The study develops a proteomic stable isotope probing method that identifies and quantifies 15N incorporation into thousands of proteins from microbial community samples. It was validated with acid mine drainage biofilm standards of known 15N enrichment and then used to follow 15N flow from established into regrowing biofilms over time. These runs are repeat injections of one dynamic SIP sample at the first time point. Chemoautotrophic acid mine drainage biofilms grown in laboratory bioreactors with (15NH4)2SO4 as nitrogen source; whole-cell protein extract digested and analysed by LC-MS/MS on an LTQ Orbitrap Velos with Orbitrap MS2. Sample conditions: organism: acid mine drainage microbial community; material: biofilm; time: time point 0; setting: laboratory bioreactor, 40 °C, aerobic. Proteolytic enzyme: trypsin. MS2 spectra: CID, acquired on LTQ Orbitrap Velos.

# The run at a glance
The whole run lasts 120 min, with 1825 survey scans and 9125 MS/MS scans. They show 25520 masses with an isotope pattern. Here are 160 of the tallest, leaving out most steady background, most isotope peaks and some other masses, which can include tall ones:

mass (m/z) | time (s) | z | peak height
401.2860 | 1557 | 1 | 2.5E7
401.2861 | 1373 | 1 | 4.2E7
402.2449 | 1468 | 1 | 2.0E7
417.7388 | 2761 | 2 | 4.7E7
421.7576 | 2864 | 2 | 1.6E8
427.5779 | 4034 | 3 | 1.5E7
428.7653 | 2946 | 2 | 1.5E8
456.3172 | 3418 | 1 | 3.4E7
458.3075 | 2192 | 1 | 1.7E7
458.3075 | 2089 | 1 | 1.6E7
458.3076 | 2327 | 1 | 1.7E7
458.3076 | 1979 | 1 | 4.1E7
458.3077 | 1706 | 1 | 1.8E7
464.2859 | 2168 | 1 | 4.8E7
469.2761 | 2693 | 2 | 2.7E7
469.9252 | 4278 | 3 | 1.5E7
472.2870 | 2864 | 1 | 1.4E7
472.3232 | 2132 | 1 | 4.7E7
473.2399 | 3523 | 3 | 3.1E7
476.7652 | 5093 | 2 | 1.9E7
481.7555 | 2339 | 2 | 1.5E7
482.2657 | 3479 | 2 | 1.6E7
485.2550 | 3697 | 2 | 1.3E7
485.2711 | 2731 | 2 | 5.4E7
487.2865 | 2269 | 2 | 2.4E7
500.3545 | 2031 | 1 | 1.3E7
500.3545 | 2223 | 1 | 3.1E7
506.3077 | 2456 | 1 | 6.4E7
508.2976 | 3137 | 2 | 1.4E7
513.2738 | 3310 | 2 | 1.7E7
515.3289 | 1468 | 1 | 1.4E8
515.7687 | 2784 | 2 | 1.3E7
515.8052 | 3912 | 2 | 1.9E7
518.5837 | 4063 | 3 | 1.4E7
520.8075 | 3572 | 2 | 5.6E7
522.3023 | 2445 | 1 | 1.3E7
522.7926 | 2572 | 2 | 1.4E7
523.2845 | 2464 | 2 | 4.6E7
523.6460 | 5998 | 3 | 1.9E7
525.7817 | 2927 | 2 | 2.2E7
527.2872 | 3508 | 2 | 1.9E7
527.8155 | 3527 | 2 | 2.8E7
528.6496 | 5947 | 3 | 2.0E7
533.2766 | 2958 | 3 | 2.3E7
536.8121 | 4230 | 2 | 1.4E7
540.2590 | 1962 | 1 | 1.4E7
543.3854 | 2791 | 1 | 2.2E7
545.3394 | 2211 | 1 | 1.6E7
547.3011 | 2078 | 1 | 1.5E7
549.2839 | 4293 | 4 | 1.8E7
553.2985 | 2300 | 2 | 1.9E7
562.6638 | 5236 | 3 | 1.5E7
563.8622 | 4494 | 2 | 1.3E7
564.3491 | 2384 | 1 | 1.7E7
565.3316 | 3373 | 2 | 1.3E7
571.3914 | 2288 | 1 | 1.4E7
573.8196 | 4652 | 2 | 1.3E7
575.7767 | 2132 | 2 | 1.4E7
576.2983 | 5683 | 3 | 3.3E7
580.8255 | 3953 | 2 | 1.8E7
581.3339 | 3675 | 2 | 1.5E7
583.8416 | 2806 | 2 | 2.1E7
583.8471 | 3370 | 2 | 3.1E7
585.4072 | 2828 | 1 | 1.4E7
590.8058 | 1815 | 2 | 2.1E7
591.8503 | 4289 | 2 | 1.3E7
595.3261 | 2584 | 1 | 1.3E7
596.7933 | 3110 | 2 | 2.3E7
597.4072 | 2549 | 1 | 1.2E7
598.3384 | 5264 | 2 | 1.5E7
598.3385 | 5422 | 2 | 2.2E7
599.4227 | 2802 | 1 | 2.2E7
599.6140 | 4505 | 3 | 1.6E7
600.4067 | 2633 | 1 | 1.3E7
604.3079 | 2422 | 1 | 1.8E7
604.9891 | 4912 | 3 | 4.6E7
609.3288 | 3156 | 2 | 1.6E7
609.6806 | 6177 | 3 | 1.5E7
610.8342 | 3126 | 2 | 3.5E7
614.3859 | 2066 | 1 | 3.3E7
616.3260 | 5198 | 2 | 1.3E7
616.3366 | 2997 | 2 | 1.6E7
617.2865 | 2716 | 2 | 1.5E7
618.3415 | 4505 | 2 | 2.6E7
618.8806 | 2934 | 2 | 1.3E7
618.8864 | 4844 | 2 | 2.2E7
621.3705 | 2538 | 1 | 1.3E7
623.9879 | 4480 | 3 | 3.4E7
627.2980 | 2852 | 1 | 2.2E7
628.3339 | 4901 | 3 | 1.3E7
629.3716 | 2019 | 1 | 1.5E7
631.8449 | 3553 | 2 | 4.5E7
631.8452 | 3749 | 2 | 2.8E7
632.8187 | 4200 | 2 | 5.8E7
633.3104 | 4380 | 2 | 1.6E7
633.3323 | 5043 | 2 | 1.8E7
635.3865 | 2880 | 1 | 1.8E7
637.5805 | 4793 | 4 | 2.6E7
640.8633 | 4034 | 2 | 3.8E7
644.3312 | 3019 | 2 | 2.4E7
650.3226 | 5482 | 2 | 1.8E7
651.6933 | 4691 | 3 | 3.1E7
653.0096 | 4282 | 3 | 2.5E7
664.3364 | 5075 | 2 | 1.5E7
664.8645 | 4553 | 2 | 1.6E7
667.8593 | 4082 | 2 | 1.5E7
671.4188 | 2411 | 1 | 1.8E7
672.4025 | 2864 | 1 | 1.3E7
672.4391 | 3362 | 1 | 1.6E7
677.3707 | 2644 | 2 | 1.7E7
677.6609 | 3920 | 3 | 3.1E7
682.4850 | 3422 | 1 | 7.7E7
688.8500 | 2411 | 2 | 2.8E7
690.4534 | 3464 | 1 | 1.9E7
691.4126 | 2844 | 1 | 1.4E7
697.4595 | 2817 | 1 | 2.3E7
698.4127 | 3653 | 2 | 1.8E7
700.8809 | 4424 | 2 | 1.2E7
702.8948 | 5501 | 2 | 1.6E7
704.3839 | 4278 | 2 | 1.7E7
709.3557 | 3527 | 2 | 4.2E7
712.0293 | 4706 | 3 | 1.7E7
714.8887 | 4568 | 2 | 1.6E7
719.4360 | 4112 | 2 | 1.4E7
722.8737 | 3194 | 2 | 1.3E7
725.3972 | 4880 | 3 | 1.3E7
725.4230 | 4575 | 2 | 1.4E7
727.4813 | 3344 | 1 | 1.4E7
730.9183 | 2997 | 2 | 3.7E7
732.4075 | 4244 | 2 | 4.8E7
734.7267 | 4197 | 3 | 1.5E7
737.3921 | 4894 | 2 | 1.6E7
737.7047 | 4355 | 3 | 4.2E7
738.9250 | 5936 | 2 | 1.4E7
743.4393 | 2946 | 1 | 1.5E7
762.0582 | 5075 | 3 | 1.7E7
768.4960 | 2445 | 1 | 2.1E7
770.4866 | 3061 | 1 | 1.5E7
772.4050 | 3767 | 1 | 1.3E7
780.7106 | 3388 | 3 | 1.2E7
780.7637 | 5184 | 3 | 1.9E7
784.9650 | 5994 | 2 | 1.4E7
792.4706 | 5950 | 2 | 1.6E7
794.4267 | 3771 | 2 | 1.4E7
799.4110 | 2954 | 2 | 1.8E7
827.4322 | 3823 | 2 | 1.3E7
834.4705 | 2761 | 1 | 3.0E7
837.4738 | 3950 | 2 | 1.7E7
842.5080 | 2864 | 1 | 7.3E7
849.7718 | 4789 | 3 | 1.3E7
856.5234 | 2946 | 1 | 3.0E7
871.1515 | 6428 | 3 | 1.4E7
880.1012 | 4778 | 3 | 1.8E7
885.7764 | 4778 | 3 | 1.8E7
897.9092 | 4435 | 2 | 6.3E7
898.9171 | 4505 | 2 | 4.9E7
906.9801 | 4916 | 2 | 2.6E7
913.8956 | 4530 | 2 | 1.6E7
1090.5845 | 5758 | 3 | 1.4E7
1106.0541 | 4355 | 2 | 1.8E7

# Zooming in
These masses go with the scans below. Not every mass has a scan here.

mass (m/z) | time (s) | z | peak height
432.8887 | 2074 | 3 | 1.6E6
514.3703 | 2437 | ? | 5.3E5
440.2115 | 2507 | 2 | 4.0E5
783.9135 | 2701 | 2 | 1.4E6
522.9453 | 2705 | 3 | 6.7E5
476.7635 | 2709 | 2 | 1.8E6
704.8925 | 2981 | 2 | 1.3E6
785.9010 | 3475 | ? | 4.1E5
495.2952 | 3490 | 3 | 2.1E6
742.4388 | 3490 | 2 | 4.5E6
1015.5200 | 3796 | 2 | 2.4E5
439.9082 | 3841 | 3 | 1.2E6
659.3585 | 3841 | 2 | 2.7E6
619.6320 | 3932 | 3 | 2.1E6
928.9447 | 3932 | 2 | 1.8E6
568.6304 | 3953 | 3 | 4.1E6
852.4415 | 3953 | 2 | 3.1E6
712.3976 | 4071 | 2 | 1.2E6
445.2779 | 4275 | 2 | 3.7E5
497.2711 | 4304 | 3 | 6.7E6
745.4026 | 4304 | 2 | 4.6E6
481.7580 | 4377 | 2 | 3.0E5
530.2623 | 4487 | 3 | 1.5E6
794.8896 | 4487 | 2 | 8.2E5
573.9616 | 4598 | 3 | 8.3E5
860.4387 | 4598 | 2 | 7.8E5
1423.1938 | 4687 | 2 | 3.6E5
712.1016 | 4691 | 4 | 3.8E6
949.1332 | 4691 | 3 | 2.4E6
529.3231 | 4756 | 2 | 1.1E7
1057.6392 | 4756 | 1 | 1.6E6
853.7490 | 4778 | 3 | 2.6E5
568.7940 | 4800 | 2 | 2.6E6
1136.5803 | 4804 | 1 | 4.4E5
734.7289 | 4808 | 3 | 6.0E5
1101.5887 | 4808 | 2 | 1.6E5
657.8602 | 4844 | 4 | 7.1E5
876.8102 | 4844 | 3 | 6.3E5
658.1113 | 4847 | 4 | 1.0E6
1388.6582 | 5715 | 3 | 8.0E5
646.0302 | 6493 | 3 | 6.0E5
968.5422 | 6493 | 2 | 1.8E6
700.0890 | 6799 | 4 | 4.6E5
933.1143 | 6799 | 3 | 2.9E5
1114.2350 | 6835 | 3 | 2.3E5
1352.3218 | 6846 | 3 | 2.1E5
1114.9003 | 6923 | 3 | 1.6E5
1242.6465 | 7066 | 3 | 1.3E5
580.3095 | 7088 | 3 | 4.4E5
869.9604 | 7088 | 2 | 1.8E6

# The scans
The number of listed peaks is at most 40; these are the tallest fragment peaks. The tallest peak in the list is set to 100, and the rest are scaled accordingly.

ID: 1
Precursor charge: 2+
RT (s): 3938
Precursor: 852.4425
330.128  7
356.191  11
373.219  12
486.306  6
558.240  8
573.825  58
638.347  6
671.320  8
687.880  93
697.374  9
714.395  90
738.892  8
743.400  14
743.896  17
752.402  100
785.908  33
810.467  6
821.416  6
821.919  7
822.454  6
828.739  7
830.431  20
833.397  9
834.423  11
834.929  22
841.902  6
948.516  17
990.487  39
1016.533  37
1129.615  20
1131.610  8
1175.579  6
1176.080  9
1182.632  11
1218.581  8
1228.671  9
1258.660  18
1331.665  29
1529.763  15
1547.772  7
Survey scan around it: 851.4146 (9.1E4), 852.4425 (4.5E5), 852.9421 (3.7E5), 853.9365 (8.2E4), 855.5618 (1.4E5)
Top candidate: AEEVEIYRPMLPTR
Confidence: 99%
Ions assigned: 752.402 y12^2, 687.880 y11^2, 714.395 y6, 573.825 y9^2, 990.487 b8, 1016.533 y8-NH3, 1331.665 b11, 1129.615 y9-NH3, 1258.660 y10-NH3, 743.896 y12-H2O^2+i, 1529.763 b13, 743.400 y12-H2O^2, 373.219 y3, 356.191 y3-NH3, 697.374 y6-NH3, 558.240 b5, 671.320 b6, 1218.581 b10, 330.128 b3, 638.347 y10^2, 486.306 y4

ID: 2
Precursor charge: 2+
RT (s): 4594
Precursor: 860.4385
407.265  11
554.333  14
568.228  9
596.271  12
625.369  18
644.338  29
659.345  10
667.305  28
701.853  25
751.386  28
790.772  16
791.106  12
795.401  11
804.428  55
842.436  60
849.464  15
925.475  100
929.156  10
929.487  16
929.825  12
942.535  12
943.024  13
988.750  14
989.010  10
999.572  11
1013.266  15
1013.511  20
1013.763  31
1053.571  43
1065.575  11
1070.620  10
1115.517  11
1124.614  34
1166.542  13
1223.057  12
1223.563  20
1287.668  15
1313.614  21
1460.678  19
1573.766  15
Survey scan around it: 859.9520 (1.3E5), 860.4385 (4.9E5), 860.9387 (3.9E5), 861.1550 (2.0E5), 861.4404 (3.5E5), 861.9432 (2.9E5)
Top candidate: AFVDYAKGNEAFFIK
Confidence: 99%
Ions assigned: 925.475 y8, 1053.571 y9, 1124.614 y10, 644.338 y11^2, 751.386 y13^2, 667.305 b6, 701.853 y12^2, 1313.614 b12, 1460.678 b13, 625.369 y5, 1287.668 y11, 1573.766 b14, 554.333 y4, 1166.542 b11, 596.271 b5, 407.265 y3, 795.401 b7

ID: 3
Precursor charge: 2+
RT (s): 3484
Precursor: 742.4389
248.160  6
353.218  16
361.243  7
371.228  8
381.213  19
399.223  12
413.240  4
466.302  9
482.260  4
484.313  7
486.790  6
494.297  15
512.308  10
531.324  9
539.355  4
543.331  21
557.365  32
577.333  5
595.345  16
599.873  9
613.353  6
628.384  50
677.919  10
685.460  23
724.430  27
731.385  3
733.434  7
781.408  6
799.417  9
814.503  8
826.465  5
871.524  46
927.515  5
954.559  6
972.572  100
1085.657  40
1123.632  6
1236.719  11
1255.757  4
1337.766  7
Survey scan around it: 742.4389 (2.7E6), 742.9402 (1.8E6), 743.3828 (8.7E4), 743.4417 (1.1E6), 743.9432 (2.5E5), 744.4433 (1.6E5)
Top candidate: EVGLITGQ(+0.98)KPVLTK
Confidence: 99%
Ions assigned: 972.572 y9, 628.384 y12^2, 871.524 y8, 1085.657 y10, 557.365 y5, 685.460 y6, 543.331 y10^2, 381.213 b4-H2O, 595.345 b6-H2O, 494.297 b5-H2O, 399.223 b4, 1236.719 b12, 677.919 y13^2, 512.308 b5, 599.873 y11^2, 799.417 b8, 814.503 y7, 371.228 a4, 733.434 precursor-H2O^2, 1337.766 b13, 361.243 y3, 484.313 a5, 486.790 y9^2, 613.353 b6, 954.559 y9-H2O, 248.160 y2, 781.408 b8-H2O, 1123.632 b11, 927.515 b9, 539.355 y5-H2O, 1255.757 y12

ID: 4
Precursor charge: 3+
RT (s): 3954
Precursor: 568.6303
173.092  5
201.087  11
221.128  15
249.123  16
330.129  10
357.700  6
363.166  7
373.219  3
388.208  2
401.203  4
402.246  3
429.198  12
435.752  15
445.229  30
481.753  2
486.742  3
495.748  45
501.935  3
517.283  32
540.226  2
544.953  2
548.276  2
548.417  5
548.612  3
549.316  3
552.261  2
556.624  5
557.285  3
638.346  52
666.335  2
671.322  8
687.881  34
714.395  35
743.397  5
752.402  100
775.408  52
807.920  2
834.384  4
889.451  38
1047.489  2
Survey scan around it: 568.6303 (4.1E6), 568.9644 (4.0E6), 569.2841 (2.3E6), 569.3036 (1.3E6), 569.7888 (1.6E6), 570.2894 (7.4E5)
The same neutral mass as scan 1, in a different charge state and at about the same time. The peaks in common include that scan's b3, b6, y3, y6, y10^2, y11^2 and y12^2.
Top candidate: AEEVEIYRPMLPTR
Confidence: 99%
Ions assigned: 752.402 y12^2, 638.346 y10^2, 495.748 b8^2, 714.395 y6, 687.881 y11^2, 517.283 y8^2, 435.752 y7^2, 429.198 b4, 201.087 b2, 330.129 b3, 671.322 b6, 357.700 y6^2, 173.092 a2, 743.397 y12-H2O^2, 834.384 b7, 401.203 a4, 501.935 y12^3, 373.219 y3, 486.742 b8-H2O^2, 544.953 y13^3, 666.335 b11^2, 807.920 y13-H2O^2, 540.226 b5-H2O

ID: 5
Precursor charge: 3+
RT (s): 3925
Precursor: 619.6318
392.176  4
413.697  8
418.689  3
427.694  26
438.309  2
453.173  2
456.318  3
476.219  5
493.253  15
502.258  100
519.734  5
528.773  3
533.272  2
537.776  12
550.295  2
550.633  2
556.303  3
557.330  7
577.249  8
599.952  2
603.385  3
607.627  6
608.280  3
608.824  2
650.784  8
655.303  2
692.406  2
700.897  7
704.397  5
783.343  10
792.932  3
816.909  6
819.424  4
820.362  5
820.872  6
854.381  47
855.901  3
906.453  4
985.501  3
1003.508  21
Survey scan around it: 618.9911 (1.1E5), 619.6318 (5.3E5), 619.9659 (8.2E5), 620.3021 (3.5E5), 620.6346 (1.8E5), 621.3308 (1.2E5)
Top candidate: VHSGICGQ(+0.98)APSDFPEIAK
Confidence: 80%
Ions assigned: 502.258 y9^2, 854.381 b9, 427.694 b9^2, 1003.508 y9, 493.253 y9-H2O^2, 537.776 y10^2, 783.343 b8, 577.249 b12^2, 650.784 b13^2, 557.330 y5, 704.397 y6, 476.219 b10^2, 519.734 b11^2, 819.424 y7, 906.453 y8, 392.176 b8^2, 528.773 y10-H2O^2, 985.501 y9-H2O, 418.689 b9-H2O^2

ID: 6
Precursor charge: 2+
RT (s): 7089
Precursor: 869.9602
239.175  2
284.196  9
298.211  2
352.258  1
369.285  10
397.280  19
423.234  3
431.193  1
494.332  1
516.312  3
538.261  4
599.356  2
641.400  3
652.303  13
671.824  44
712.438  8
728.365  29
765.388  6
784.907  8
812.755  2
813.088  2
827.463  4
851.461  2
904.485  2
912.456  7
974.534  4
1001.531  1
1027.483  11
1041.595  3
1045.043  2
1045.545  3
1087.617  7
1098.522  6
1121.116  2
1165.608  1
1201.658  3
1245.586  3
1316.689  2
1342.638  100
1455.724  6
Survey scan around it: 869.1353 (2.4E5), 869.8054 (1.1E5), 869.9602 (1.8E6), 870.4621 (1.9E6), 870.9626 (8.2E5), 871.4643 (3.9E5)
Top candidate: VAILPFADFINDFTR
Confidence: 99%
Ions assigned: 1342.638 y11, 671.824 y11^2, 728.365 y12^2, 397.280 b4, 652.303 y5, 1027.483 y8, 369.285 a4, 284.196 b3, 712.438 b7, 784.907 y13^2, 1087.617 b10, 912.456 y7, 765.388 y6, 1098.522 y9, 1455.724 y12, 538.261 y4, 827.463 b8, 974.534 b9, 641.400 b6, 1245.586 y10, 423.234 y3, 1201.658 b11, 1316.689 b12, 298.211 int AIL, 431.193 int PFAD, 494.332 b5

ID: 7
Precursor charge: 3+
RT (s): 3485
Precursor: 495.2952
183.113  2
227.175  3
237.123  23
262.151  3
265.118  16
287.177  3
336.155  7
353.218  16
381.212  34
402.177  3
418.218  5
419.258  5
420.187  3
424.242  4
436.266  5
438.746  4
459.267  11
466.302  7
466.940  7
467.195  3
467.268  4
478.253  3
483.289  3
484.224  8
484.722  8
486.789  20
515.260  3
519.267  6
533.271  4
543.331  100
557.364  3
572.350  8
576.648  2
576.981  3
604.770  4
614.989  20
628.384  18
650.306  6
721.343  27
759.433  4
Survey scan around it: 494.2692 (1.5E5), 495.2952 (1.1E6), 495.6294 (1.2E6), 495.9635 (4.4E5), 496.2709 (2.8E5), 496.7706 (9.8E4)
Same neutral mass as scan 3, at another charge and at about the same time. The peaks in common include scan 3's y5, y9^2, y10^2 and y12^2.
Top candidate: EVGLITGQ(+0.98)KPVLTK
Confidence: 80%
Ions assigned: 543.331 y10^2, 381.212 b4-H2O, 486.789 y9^2, 628.384 y12^2, 436.266 y8^2, 419.258 y12^3, 557.364 y5, 227.175 int LI

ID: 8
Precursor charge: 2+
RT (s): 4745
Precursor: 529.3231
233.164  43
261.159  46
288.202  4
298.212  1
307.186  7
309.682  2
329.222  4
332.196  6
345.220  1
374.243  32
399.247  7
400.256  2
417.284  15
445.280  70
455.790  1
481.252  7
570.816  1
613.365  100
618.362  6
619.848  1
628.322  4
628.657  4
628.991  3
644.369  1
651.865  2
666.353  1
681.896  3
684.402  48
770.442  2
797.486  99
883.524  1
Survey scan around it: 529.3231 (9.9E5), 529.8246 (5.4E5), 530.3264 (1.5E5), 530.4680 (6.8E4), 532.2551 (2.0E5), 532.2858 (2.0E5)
Top candidate: FLLAPVEIR
Confidence: 99%
Ions assigned: 613.365 y5, 797.486 y7, 445.280 b4, 684.402 y6, 261.159 b2, 233.164 a2, 374.243 b3, 417.284 a4, 399.247 y7^2, 307.186 y5^2, 288.202 y2, 770.442 b7, 298.212 int LLA, 455.790 y8^2, 883.524 b8

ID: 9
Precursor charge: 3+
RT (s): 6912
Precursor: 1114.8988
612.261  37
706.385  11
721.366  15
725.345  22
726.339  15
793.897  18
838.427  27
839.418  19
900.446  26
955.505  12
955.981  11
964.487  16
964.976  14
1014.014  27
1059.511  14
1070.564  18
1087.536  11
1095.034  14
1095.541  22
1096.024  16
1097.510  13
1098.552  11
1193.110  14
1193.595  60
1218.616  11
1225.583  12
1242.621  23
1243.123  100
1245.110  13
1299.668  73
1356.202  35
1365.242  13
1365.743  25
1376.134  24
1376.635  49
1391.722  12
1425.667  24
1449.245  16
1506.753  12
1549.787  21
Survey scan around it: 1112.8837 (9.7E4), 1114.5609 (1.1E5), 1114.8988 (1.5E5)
Top candidate: ELSDNALIVDMIVQNVGQ(+0.98)DHLTDISFTVPR at M+2
Confidence: 50%
Alternative assignments: ELSDNALIVDMIVQN(+0.98)VGQDHLTDISFTVPR at M+2, probability 25%
Ions assigned (best match): 1243.123 y22^2, 1299.668 y23^2, 1193.595 y21^2, 612.261 b6-H2O, 1356.202 y24^2, 838.427 b8-H2O, 1014.014 y18^2, 900.446 y16^2, 725.345 b7-H2O, 1549.787 y28^2, 839.418 b8-NH3, 793.897 y14^2, 1070.564 y19^2, 964.487 y17^2, 726.339 b7-NH3, 955.505 b9, 1391.722 y25^2, 955.981 y17-NH3^2, 706.385 y6

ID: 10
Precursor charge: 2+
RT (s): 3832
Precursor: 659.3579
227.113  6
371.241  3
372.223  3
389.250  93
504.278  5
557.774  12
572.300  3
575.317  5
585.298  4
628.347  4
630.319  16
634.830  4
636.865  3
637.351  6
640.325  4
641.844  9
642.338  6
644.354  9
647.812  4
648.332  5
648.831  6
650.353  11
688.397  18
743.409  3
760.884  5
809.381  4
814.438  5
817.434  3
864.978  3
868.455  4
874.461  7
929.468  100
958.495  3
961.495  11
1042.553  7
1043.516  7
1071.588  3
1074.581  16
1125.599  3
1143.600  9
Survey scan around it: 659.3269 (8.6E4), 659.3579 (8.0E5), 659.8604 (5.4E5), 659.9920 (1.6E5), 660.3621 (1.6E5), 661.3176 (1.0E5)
Top candidate: SRLSGELADLTR
Confidence: 99%
Ions assigned: 929.468 b9, 389.250 y3, 688.397 y6, 1074.581 y10, 630.319 b6, 650.353 precursor-H2O^2, 961.495 y9, 1143.600 b11, 874.461 y8, 1042.553 b10, 227.113 b2-NH3, 814.438 b8, 504.278 y4, 575.317 y5, 1125.599 b11-H2O, 817.434 y7, 572.300 b11^2, 372.223 y3-NH3, 371.241 y3-H2O, 743.409 b7

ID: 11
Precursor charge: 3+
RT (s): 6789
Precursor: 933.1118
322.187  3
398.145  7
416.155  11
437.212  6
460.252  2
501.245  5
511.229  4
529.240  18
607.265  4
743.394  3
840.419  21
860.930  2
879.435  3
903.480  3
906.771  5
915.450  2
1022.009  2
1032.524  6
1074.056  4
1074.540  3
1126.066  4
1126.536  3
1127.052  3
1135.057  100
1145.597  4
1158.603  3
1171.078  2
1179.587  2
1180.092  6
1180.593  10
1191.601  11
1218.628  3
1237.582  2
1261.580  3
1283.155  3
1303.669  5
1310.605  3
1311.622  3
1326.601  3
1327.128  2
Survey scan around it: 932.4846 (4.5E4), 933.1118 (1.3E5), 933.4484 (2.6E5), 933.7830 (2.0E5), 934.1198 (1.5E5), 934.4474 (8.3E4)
Top candidate: YDHLPEQAFYMVGTIEEAVEKAEK
Confidence: 90%
Ions assigned: 1135.057 y20^2, 840.419 y15-NH3^2, 529.240 b4, 416.155 b3, 1191.601 y21^2, 398.145 b3-H2O, 1032.524 y9, 1303.669 y12, 501.245 a4, 511.229 b4-H2O, 1126.066 y20-H2O^2, 1145.597 y10, 903.480 y8, 1126.536 y20-NH3^2, 1261.580 b22^2, 1022.009 y18^2

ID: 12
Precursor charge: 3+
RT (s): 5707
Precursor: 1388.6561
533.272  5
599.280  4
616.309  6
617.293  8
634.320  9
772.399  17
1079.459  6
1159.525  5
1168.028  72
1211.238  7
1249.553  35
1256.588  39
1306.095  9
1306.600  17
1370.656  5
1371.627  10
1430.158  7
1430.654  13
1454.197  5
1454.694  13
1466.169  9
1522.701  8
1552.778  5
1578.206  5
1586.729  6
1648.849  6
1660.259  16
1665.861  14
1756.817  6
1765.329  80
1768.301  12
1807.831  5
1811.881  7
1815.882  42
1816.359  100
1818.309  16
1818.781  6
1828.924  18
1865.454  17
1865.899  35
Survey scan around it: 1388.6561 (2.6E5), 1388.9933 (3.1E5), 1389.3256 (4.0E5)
Top candidate: YGNVVTPIFQNATFLYPNYTEGSSKDPNTGDSFIYSR at M+1
Confidence: 90%
Ions assigned: 1765.329 y31^2, 1168.028 y21^2, 1256.588 y11, 1249.553 y22^2, 1828.924 b16, 1306.600 y23^2+i, 772.399 y6, 1660.259 y29^2, 1665.861 b15, 1454.694 b26^2+i, 1430.654 y25^2+i, 1371.627 y12, 634.320 b6, 1306.095 y23^2, 1522.701 y27^2, 617.293 b6-NH3, 1811.881 b16-NH3, 1430.158 y25^2, 1586.729 y14, 1648.849 b15-NH3, 1756.817 y31-NH3^2, 616.309 b6-H2O, 1454.197 b26^2, 1159.525 y10, 533.272 b5, 1552.778 b14, 1578.206 y28-NH3^2

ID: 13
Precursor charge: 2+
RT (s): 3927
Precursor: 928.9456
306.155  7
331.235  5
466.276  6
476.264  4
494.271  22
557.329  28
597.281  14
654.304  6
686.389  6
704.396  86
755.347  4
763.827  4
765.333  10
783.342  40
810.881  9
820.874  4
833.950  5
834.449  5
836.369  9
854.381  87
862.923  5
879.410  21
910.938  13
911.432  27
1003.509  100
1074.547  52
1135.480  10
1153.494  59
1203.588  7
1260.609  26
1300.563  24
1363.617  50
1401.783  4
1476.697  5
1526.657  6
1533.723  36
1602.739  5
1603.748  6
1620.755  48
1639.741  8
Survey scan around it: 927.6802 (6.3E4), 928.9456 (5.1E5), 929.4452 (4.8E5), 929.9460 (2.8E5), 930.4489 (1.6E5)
Top candidate: VHSGICGQ(+0.98)APSDFPEIAK
Confidence: 99%
Ions assigned: 1003.509 y9, 854.381 b9, 704.396 y6, 1153.494 b12, 1074.547 y10, 1363.617 y13, 1620.755 y16, 783.342 b8, 1533.723 y15, 557.329 y5, 1260.609 y12, 1300.563 b13, 494.271 b5, 879.410 y17^2, 597.281 b6, 765.333 b8-H2O, 1135.480 b12-H2O, 836.369 b9-H2O, 810.881 y16^2, 1639.741 b16, 306.155 b3-H2O, 1203.588 y11, 1603.748 y16-H2O+i, 466.276 a5, 686.389 y6-H2O, 654.304 b7, 1526.657 b15, 1602.739 y16-H2O, 331.235 y3, 1476.697 y14, 755.347 a8, 763.827 b15^2, 476.264 b5-H2O

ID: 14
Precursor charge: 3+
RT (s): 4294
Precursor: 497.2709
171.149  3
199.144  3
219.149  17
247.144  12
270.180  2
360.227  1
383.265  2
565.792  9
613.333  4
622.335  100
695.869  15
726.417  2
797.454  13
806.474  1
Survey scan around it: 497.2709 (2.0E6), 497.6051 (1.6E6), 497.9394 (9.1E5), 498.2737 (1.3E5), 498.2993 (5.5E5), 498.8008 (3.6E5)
Top candidate: VFLDEVVAEANRK
Confidence: 90%
Ions assigned: 622.335 y11^2, 219.149 a2, 695.869 y12^2, 247.144 b2, 565.792 y10^2, 613.333 y11-H2O^2, 199.144 int VV, 171.149 int VV-CO, 270.180 int VVA, 360.227 b3

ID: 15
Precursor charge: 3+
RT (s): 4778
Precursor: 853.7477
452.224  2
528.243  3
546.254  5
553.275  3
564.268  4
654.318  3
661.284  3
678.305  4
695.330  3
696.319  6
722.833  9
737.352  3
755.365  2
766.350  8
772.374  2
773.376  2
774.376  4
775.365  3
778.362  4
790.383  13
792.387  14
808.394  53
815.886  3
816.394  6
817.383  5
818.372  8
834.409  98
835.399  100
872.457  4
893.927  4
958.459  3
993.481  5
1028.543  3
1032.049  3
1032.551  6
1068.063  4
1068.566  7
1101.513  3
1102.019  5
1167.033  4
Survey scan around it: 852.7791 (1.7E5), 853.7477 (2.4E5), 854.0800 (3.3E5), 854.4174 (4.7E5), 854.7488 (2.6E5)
Top candidate: LLMSEAQVGVSPGIGFGSMGDDHVR
Confidence: 90%
Ions assigned: 722.833 y14^2, 766.350 y15^2, 993.481 y20^2, 1102.019 y22^2+i, 872.457 b8, 893.927 y18^2, 778.362 y23^3, 1167.033 y23^2, 815.886 y16^2, 1101.513 y22^2, 1028.543 b10

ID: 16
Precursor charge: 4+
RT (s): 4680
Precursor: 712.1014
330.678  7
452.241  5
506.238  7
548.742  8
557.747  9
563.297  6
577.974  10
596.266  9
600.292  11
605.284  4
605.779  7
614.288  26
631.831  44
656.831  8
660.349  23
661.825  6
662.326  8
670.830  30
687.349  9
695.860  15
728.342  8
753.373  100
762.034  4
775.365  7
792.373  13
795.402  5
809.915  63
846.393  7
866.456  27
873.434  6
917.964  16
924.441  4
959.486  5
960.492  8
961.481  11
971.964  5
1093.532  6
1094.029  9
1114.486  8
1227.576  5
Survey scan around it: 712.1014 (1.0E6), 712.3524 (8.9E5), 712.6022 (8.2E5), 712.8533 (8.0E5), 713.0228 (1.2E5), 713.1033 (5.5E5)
Top candidate: LDKYFQESCLLDQPYVKDPGMTVR
Confidence: 99%
Ions assigned: 753.373 y13^2, 809.915 y14^2, 631.831 y11^2, 670.830 b11^2, 866.456 y15^2, 614.288 b10^2, 660.349 y6, 917.964 y16^2, 695.860 y12^2, 792.373 b13^2, 961.481 y17^2, 577.974 y15^3, 1094.029 b18^2+i, 687.349 y12-NH3^2, 557.747 b9^2, 1114.486 b9, 728.342 b12^2, 548.742 b9-H2O^2, 662.326 b11-H2O^2+i, 330.678 y6^2, 605.779 b10-NH3^2, 506.238 b8^2, 1093.532 b18^2, 563.297 y5, 661.825 b11-H2O^2, 1227.576 b10, 795.402 b6, 971.964 b16^2, 452.241 y8^2, 605.284 b10-H2O^2, 924.441 b7

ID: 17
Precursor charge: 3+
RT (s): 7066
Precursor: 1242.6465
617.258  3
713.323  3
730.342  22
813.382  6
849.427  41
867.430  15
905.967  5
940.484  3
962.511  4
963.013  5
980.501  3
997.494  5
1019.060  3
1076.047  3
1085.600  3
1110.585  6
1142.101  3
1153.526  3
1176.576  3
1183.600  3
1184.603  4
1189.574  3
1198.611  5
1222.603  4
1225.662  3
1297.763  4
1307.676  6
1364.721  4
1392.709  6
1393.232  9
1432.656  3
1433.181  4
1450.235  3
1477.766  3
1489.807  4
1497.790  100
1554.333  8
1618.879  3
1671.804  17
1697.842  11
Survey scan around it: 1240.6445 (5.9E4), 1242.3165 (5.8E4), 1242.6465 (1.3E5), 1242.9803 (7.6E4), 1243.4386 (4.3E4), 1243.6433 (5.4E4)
Top candidate: MLDEQIPLGLTFDDVILIPQYSELLPHEVETR at M+2
Confidence: 90%
Ions assigned: 1497.790 y26^2, 849.427 y14^2, 730.342 b6, 867.430 y7, 1697.842 y14, 1554.333 y27^2, 1110.585 b10, 1307.676 y22^2, 1392.709 y24^2, 905.967 y15^2, 963.013 y16^2+i, 997.494 b9, 962.511 y16^2, 617.258 b5, 713.323 b6-NH3, 1019.060 y17^2, 1183.600 y20^2, 940.484 b8

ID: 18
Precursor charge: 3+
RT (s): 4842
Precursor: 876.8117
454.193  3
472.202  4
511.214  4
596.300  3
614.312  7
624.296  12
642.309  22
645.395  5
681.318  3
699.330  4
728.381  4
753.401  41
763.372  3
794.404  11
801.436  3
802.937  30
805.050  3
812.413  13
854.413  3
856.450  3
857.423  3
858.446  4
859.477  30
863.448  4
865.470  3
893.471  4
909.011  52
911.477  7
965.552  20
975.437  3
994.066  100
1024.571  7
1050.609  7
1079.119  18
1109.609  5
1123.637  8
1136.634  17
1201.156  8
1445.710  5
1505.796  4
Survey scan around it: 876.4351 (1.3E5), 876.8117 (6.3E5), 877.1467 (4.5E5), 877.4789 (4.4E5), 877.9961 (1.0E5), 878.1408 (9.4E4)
Top candidate: GGIEDGIGIVLVPTQNVTEFKEGKK
Confidence: 90%
Ions assigned: 994.066 y18^2, 909.011 y16^2, 753.401 y13^2, 859.477 y15^2, 802.937 y14^2, 642.309 b7, 965.552 y17^2, 1079.119 y20^2, 1136.634 y21^2, 812.413 b9, 624.296 b7-H2O, 794.404 b9-H2O, 1201.156 y22^2, 1123.637 b12, 1024.571 b11, 614.312 a7, 911.477 b10, 1050.609 y19^2, 511.214 b6-H2O, 699.330 b8, 472.202 b5, 893.471 b10-H2O, 1505.796 y13, 681.318 b8-H2O, 865.470 y7, 454.193 b5-H2O

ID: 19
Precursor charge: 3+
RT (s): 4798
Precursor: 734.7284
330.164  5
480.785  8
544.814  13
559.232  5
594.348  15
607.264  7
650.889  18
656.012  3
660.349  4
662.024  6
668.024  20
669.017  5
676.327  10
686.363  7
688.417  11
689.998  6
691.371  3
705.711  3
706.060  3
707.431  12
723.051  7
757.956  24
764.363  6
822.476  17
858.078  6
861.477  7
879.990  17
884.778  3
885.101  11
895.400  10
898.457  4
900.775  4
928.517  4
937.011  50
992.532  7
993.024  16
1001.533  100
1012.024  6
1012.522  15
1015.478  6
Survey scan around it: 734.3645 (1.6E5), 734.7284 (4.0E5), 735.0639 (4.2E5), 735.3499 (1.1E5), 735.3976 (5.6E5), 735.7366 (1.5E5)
Top candidate: SLENDETLLVQSGKPVGIFR
Confidence: 99%
Ions assigned: 1001.533 y18^2, 937.011 y17^2, 757.956 y14^2, 668.024 y18^3, 650.889 y12^2, 822.476 y15^2, 879.990 y16^2, 993.024 y18-NH3^2, 594.348 y11^2, 544.814 y10^2, 707.431 y13^2, 688.417 y6, 480.785 y9^2, 992.532 y18-H2O^2, 330.164 b3, 559.232 b5

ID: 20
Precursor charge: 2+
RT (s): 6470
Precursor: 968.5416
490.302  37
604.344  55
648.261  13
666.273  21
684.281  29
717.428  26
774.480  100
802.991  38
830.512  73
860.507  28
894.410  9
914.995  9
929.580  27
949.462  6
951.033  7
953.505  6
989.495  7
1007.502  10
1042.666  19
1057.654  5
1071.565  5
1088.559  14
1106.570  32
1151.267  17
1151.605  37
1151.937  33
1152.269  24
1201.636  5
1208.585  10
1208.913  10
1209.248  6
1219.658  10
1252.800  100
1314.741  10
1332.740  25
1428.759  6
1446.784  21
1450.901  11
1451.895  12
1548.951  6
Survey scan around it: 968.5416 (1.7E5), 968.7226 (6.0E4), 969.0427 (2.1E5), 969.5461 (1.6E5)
Top candidate: SEDGPPTPLLVLINPVFK
Confidence: 99%
Ions assigned: 774.480 y14^2, 1252.800 y11, 830.512 y7, 604.344 y5, 802.991 y15^2, 490.302 y4, 1106.570 b11, 684.281 b7, 860.507 y16^2, 929.580 y8, 717.428 y6, 1332.740 b13, 1446.784 b14, 666.273 b7-H2O, 1042.666 y9, 1088.559 b11-H2O, 1451.895 y13+i, 1450.901 y13, 1007.502 b10, 1219.658 b12, 989.495 b10-H2O, 1428.759 b14-H2O, 1201.636 b12-H2O

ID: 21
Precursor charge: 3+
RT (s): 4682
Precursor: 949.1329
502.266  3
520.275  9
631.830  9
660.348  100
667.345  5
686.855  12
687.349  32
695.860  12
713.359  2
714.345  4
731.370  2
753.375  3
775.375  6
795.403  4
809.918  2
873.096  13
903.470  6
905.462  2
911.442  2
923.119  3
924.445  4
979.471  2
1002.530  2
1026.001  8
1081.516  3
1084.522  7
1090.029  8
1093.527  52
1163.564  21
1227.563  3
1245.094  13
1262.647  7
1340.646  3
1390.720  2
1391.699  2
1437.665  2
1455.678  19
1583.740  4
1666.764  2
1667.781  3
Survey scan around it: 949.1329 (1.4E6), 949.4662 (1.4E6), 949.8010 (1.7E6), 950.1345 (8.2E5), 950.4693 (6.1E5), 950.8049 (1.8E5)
The same neutral mass as scan 16, in a different charge state and at about the same time. Shared peaks include that scan's b7, b10, b18^2, y6, y11^2, y12^2, y13^2 and y14^2.
Top candidate: LDKYFQESCLLDQPYVKDPGMTVR
Confidence: 99%
Ions assigned: 660.348 y6, 1093.527 b18^2, 687.349 y12-NH3^2, 1163.564 y20^2, 1455.678 b12, 1245.094 y21^2, 873.096 y22^3, 695.860 y12^2, 686.855 y12-H2O^2, 520.275 b4, 631.830 y11^2, 1090.029 y19^2, 1026.001 y18^2, 1084.522 b18-H2O^2, 1262.647 y11, 775.375 y7, 903.470 y8, 667.345 b5, 1583.740 b13, 924.445 b7, 795.403 b6, 1081.516 y19-NH3^2, 753.375 y13^2, 1227.563 b10, 502.266 b4-H2O, 1340.646 b11, 911.442 y23^3, 1002.530 y9, 809.918 y14^2, 1390.720 y12, 1437.665 b12-H2O

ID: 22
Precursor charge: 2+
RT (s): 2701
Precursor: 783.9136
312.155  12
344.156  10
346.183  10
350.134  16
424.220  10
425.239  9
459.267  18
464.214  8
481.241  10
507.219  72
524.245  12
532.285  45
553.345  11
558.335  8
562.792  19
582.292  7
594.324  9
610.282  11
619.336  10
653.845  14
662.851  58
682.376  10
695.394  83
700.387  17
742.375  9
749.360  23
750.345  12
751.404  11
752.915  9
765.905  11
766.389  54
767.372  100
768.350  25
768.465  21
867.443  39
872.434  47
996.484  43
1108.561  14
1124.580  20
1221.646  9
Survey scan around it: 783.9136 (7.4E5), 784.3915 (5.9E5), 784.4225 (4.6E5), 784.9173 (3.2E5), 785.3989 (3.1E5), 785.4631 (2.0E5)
Top candidate: IESIKEGDHVLGNR
Confidence: 99%
Ions assigned: 695.394 y6, 662.851 y12^2, 872.434 b8, 996.484 y9, 867.443 y8, 1124.580 y10, 562.792 y10^2, 459.267 y4, 700.387 b6, 653.845 y12-H2O^2, 1108.561 b10, 312.155 b3-H2O, 682.376 b6-H2O, 346.183 y3, 619.336 y11^2, 1221.646 b11, 425.239 b4-H2O, 558.335 y5

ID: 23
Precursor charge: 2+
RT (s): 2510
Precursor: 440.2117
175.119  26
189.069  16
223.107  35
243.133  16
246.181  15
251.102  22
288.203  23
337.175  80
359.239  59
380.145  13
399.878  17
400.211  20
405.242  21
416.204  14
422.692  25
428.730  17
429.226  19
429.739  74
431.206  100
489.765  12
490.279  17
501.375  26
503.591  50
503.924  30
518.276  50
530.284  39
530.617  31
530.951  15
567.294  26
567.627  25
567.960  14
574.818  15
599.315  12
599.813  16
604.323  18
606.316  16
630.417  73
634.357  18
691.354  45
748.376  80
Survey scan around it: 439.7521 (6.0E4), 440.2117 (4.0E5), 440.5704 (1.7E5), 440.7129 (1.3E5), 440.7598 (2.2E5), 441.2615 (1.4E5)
Top candidate: MGSNMALR
Confidence: 99%
Ions assigned: 431.206 precursor-H2O^2, 337.175 y6-H2O^2, 748.376 y7, 359.239 y3, 691.354 y6, 175.119 y1, 288.203 y2, 604.323 y5, 490.279 y4, 189.069 b2

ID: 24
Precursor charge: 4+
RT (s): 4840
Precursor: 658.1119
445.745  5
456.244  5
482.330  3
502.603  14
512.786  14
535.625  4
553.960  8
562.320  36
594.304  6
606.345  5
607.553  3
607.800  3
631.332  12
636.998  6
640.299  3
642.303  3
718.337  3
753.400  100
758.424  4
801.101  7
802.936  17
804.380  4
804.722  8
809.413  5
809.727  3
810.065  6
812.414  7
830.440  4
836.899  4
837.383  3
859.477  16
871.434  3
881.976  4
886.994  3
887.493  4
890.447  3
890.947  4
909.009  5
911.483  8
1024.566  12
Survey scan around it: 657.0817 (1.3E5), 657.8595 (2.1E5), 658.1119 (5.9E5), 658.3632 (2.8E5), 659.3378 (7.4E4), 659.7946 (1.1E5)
Top candidate: GGIEDGIGIVLVPTQNVTEFKEGKK at M+1
Confidence: 90%
Ions assigned: 753.400 y13^2, 802.936 y14^2, 859.477 y15^2, 502.603 y13^3, 1024.566 b11, 911.483 b10, 812.414 b9, 801.101 y22^3, 606.345 y16^3, 909.009 y16^2, 535.625 y14^3, 642.303 b7

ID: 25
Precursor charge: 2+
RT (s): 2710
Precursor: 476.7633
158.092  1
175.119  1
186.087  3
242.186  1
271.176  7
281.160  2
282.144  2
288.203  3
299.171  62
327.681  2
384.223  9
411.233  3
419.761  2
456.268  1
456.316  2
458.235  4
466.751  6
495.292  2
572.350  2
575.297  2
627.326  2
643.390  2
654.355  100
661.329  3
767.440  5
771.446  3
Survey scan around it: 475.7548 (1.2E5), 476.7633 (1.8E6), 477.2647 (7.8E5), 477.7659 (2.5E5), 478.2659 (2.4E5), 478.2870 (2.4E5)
Top candidate: NALPVPEGR
Confidence: 98%
Ions assigned: 654.355 y6, 299.171 b3, 384.223 y7^2, 271.176 a3, 767.440 y7, 458.235 y4, 186.087 b2, 411.233 y8-NH3^2, 327.681 y6^2, 495.292 b5, 281.160 b3-H2O, 282.144 b3-NH3, 158.092 a2, 175.119 y1

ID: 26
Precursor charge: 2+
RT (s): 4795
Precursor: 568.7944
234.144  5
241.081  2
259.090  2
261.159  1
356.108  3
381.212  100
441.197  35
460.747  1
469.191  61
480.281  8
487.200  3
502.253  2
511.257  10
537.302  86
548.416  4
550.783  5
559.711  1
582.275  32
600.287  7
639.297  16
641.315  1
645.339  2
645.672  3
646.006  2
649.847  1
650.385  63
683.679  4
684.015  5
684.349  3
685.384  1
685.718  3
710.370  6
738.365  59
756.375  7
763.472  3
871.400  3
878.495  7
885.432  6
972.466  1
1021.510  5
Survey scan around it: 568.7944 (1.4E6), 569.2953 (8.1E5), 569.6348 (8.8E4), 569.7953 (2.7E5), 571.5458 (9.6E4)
Top candidate: EEDILGVFSK
Confidence: 99%
Ions assigned: 381.212 y3, 537.302 y5, 650.385 y6, 469.191 b4-H2O, 738.365 b7-H2O, 582.275 b5-H2O, 639.297 b6-H2O, 480.281 y4, 878.495 y8, 600.287 b5, 756.375 b7, 885.432 b8-H2O, 234.144 y2, 487.200 b4, 763.472 y7, 356.108 b3-H2O, 241.081 b2-H2O, 259.090 b2, 972.466 b9-H2O

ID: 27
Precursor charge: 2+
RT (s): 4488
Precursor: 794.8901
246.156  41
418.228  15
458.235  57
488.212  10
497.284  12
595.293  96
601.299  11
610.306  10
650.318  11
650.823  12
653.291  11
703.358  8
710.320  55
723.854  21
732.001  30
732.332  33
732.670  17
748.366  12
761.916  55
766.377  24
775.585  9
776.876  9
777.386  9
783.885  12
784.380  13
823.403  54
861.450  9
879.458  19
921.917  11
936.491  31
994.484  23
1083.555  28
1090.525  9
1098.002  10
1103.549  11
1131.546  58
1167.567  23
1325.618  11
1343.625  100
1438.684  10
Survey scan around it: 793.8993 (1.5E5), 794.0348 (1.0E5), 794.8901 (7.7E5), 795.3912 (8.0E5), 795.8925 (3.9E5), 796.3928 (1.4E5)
Top candidate: AAFSEFLLDHPDAR
Confidence: 99%
Ions assigned: 1343.625 b12, 595.293 y5, 1131.546 b10, 458.235 y4, 710.320 y6, 823.403 y7, 246.156 y2, 936.491 y8, 1083.555 y9, 766.377 b7, 994.484 b9, 723.854 y12^2, 879.458 b8, 650.823 y11^2+i, 748.366 b7-H2O, 650.318 y11^2, 1103.549 a10, 653.291 b6, 1325.618 b12-H2O, 488.212 b5-H2O, 861.450 b8-H2O

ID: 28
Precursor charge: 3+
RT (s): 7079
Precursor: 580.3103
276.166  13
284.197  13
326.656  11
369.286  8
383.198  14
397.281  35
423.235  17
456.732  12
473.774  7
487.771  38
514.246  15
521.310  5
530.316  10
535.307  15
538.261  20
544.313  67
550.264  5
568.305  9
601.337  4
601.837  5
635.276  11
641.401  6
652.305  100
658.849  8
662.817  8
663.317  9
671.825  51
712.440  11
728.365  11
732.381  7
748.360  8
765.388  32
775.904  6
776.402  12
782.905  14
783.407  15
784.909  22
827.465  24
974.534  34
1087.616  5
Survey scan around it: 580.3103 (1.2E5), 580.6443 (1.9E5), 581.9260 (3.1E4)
The same neutral mass as scan 6, in a different charge state and at about the same time. Shared peaks include that scan's b10, y3, y4, y5, y6, y11^2, y12^2 and y13^2.
Top candidate: VAILPFADFINDFTR
Confidence: 99%
Ions assigned: 652.305 y5, 671.825 y11^2, 397.281 b4, 974.534 b9, 765.388 y6, 827.465 b8, 784.909 y13^2, 538.261 y4, 423.235 y3, 514.246 y8^2, 383.198 y6^2, 276.166 y2, 284.197 b3, 456.732 y7^2, 776.402 y13-NH3^2, 635.276 y5-NH3, 728.365 y12^2, 326.656 y5^2, 712.440 b7, 663.317 y11-NH3^2, 748.360 y6-NH3, 369.286 a4, 662.817 y11-H2O^2, 775.904 y13-H2O^2, 641.401 b6, 1087.616 b10

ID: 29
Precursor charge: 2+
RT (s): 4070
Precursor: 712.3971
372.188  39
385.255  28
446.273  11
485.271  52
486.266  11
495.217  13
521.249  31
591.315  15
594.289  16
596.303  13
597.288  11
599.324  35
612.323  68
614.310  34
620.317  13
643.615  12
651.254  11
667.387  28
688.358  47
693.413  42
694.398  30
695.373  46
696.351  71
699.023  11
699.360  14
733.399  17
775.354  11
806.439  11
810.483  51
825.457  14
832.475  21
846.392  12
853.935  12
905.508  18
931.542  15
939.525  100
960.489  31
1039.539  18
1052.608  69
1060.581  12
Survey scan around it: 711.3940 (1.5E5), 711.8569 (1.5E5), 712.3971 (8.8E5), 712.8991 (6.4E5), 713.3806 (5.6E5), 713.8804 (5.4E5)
Top candidate: NSGLIEVPAGTPLR
Confidence: 90%
Ions assigned: 939.525 y9, 696.351 b7-NH3, 1052.608 y10, 485.271 b5, 810.483 y8, 695.373 b7-H2O, 372.188 b4, 614.310 b6, 385.255 y3, 1039.539 b11, 596.303 b6-H2O, 597.288 b6-NH3

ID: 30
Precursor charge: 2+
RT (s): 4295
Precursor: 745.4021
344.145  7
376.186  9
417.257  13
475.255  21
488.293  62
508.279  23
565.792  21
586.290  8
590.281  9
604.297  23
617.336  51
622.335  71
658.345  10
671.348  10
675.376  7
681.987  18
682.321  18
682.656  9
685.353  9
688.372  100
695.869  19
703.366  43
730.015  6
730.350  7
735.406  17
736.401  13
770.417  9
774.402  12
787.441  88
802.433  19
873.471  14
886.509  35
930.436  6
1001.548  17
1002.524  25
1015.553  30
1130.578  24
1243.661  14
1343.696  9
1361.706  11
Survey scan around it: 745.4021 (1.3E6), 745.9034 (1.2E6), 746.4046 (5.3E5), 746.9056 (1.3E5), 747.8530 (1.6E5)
The same neutral mass as scan 14, in a different charge state and at about the same time. Shared peaks include that scan's y10^2, y11^2 and y12^2.
Top candidate: VFLDEVVAEANRK
Confidence: 99%
Ions assigned: 688.372 y6, 787.441 y7, 622.335 y11^2, 488.293 y4, 617.336 y5, 703.366 b6, 886.509 y8, 1015.553 y9, 1130.578 y10, 508.279 y9^2, 604.297 b5, 565.792 y10^2, 475.255 b4, 802.433 b7, 695.869 y12^2, 1243.661 y11, 873.471 b8, 417.257 y3, 736.401 precursor-H2O^2, 671.348 y6-NH3, 1343.696 b12, 685.353 b6-H2O, 770.417 y7-NH3, 376.186 int FLD, 586.290 b5-H2O, 344.145 int DEV

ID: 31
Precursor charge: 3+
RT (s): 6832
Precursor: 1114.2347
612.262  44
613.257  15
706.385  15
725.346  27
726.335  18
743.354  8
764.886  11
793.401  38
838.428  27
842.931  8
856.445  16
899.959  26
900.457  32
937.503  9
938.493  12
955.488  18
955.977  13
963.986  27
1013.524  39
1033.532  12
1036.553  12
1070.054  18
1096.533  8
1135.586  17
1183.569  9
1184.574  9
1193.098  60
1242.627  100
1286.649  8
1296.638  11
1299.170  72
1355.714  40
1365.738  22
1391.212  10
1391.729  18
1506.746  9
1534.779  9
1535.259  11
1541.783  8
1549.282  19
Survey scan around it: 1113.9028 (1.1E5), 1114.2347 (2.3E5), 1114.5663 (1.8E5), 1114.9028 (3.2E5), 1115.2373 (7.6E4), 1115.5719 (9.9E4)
Top candidate: ELSDNALIVDMIVQNVGQDHLTDISFTVPR at M+1
Confidence: 99%
Ions assigned: 1242.627 y22^2, 1299.170 y23^2, 1193.098 y21^2, 612.262 b6-H2O, 1355.714 y24^2, 1013.524 y18^2, 793.401 y14^2, 900.457 y16^2+i, 963.986 y17^2, 725.346 b7-H2O, 838.428 b8-H2O, 899.959 y16^2, 1549.282 y28^2, 726.335 b7-NH3, 955.488 y17-NH3^2, 1070.054 y19^2, 1135.586 y20^2, 856.445 b8, 706.385 y6, 938.493 b9-NH3, 1296.638 b12-H2O, 764.886 y13^2, 1391.212 y25^2, 937.503 b9-H2O, 1534.779 b28^2, 1184.574 b11-H2O+i, 1183.569 b11-H2O, 743.354 b7, 1096.533 b20^2, 842.931 y15^2, 1541.783 b14

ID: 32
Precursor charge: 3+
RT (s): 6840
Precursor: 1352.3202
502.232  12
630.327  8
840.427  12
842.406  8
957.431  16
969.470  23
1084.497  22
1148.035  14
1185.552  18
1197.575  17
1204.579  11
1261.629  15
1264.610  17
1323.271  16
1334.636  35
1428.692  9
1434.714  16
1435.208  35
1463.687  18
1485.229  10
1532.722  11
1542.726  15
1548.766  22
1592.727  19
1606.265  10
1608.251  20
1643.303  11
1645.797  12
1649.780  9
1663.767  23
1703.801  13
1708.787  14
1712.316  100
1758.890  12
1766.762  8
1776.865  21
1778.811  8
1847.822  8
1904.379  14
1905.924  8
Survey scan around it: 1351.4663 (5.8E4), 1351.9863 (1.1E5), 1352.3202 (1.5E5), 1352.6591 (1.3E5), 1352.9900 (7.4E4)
Top candidate: MIQEKPDDLDALYLLFQNELAEEHLDEAMNYITK at M+2
Confidence: 99%
Ions assigned: 1712.316 y29^2, 1334.636 y11, 1435.208 y24^2+i, 969.470 y8, 1663.767 y14, 1084.497 y9, 1548.766 y26^2, 1776.865 y15, 1592.727 y13, 1463.687 y12, 1185.552 b10, 1197.575 y10, 957.431 b8, 1434.714 y24^2, 1542.726 b26^2, 1148.035 y19^2, 1703.801 y29-NH3^2, 502.232 b4, 840.427 y7, 1645.797 b14, 1758.890 b15, 1532.722 b13, 1204.579 y20^2, 1606.265 y27^2, 1485.229 b25^2, 1428.692 b24^2, 842.406 b7, 630.327 b5

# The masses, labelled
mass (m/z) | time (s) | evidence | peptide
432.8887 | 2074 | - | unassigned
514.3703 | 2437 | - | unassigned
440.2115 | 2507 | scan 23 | MGSNMALR
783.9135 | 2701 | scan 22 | IESIKEGDHVLGNR
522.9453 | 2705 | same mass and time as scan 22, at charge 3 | IESIKEGDHVLGNR
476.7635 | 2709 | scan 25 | NALPVPEGR
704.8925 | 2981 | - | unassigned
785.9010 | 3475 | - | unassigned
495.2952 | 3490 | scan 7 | EVGLITGQ(+0.98)KPVLTK (uncertain)
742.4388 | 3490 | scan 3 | EVGLITGQ(+0.98)KPVLTK
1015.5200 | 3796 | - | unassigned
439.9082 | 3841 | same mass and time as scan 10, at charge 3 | SRLSGELADLTR
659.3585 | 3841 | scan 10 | SRLSGELADLTR
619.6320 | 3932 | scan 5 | VHSGICGQ(+0.98)APSDFPEIAK (uncertain)
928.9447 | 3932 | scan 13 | VHSGICGQ(+0.98)APSDFPEIAK
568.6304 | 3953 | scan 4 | AEEVEIYRPMLPTR
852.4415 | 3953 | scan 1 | AEEVEIYRPMLPTR
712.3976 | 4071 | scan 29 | NSGLIEVPAGTPLR
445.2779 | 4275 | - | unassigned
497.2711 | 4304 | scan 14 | VFLDEVVAEANRK
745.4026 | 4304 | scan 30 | VFLDEVVAEANRK
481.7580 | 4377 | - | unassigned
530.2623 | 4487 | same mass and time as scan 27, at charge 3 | AAFSEFLLDHPDAR
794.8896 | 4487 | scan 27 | AAFSEFLLDHPDAR
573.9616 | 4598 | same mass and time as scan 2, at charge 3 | AFVDYAKGNEAFFIK
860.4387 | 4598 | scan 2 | AFVDYAKGNEAFFIK
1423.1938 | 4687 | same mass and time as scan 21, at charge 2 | LDKYFQESCLLDQPYVKDPGMTVR
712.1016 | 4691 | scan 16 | LDKYFQESCLLDQPYVKDPGMTVR
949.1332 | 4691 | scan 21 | LDKYFQESCLLDQPYVKDPGMTVR
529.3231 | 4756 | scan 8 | FLLAPVEIR
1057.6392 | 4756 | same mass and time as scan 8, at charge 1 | FLLAPVEIR
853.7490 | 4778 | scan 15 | LLMSEAQVGVSPGIGFGSMGDDHVR
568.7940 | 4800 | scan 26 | EEDILGVFSK
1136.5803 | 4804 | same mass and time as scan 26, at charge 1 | EEDILGVFSK
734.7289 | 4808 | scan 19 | SLENDETLLVQSGKPVGIFR
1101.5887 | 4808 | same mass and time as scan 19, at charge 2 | SLENDETLLVQSGKPVGIFR
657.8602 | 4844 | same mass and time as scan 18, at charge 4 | GGIEDGIGIVLVPTQNVTEFKEGKK
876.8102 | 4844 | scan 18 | GGIEDGIGIVLVPTQNVTEFKEGKK
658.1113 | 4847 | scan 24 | GGIEDGIGIVLVPTQNVTEFKEGKK at M+1
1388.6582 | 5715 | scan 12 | YGNVVTPIFQNATFLYPNYTEGSSKDPNTGDSFIYSR at M+1
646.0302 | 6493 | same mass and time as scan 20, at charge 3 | SEDGPPTPLLVLINPVFK
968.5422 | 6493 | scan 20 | SEDGPPTPLLVLINPVFK
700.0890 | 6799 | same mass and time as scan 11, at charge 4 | YDHLPEQAFYMVGTIEEAVEKAEK
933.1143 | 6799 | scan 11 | YDHLPEQAFYMVGTIEEAVEKAEK
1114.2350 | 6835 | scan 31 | ELSDNALIVDMIVQNVGQDHLTDISFTVPR at M+1
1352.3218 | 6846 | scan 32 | MIQEKPDDLDALYLLFQNELAEEHLDEAMNYITK at M+2
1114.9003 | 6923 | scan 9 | ELSDNALIVDMIVQNVGQ(+0.98)DHLTDISFTVPR at M+2 (only a guess)
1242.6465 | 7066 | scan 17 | MLDEQIPLGLTFDDVILIPQYSELLPHEVETR at M+2
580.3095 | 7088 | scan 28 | VAILPFADFINDFTR
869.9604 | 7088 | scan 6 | VAILPFADFINDFTR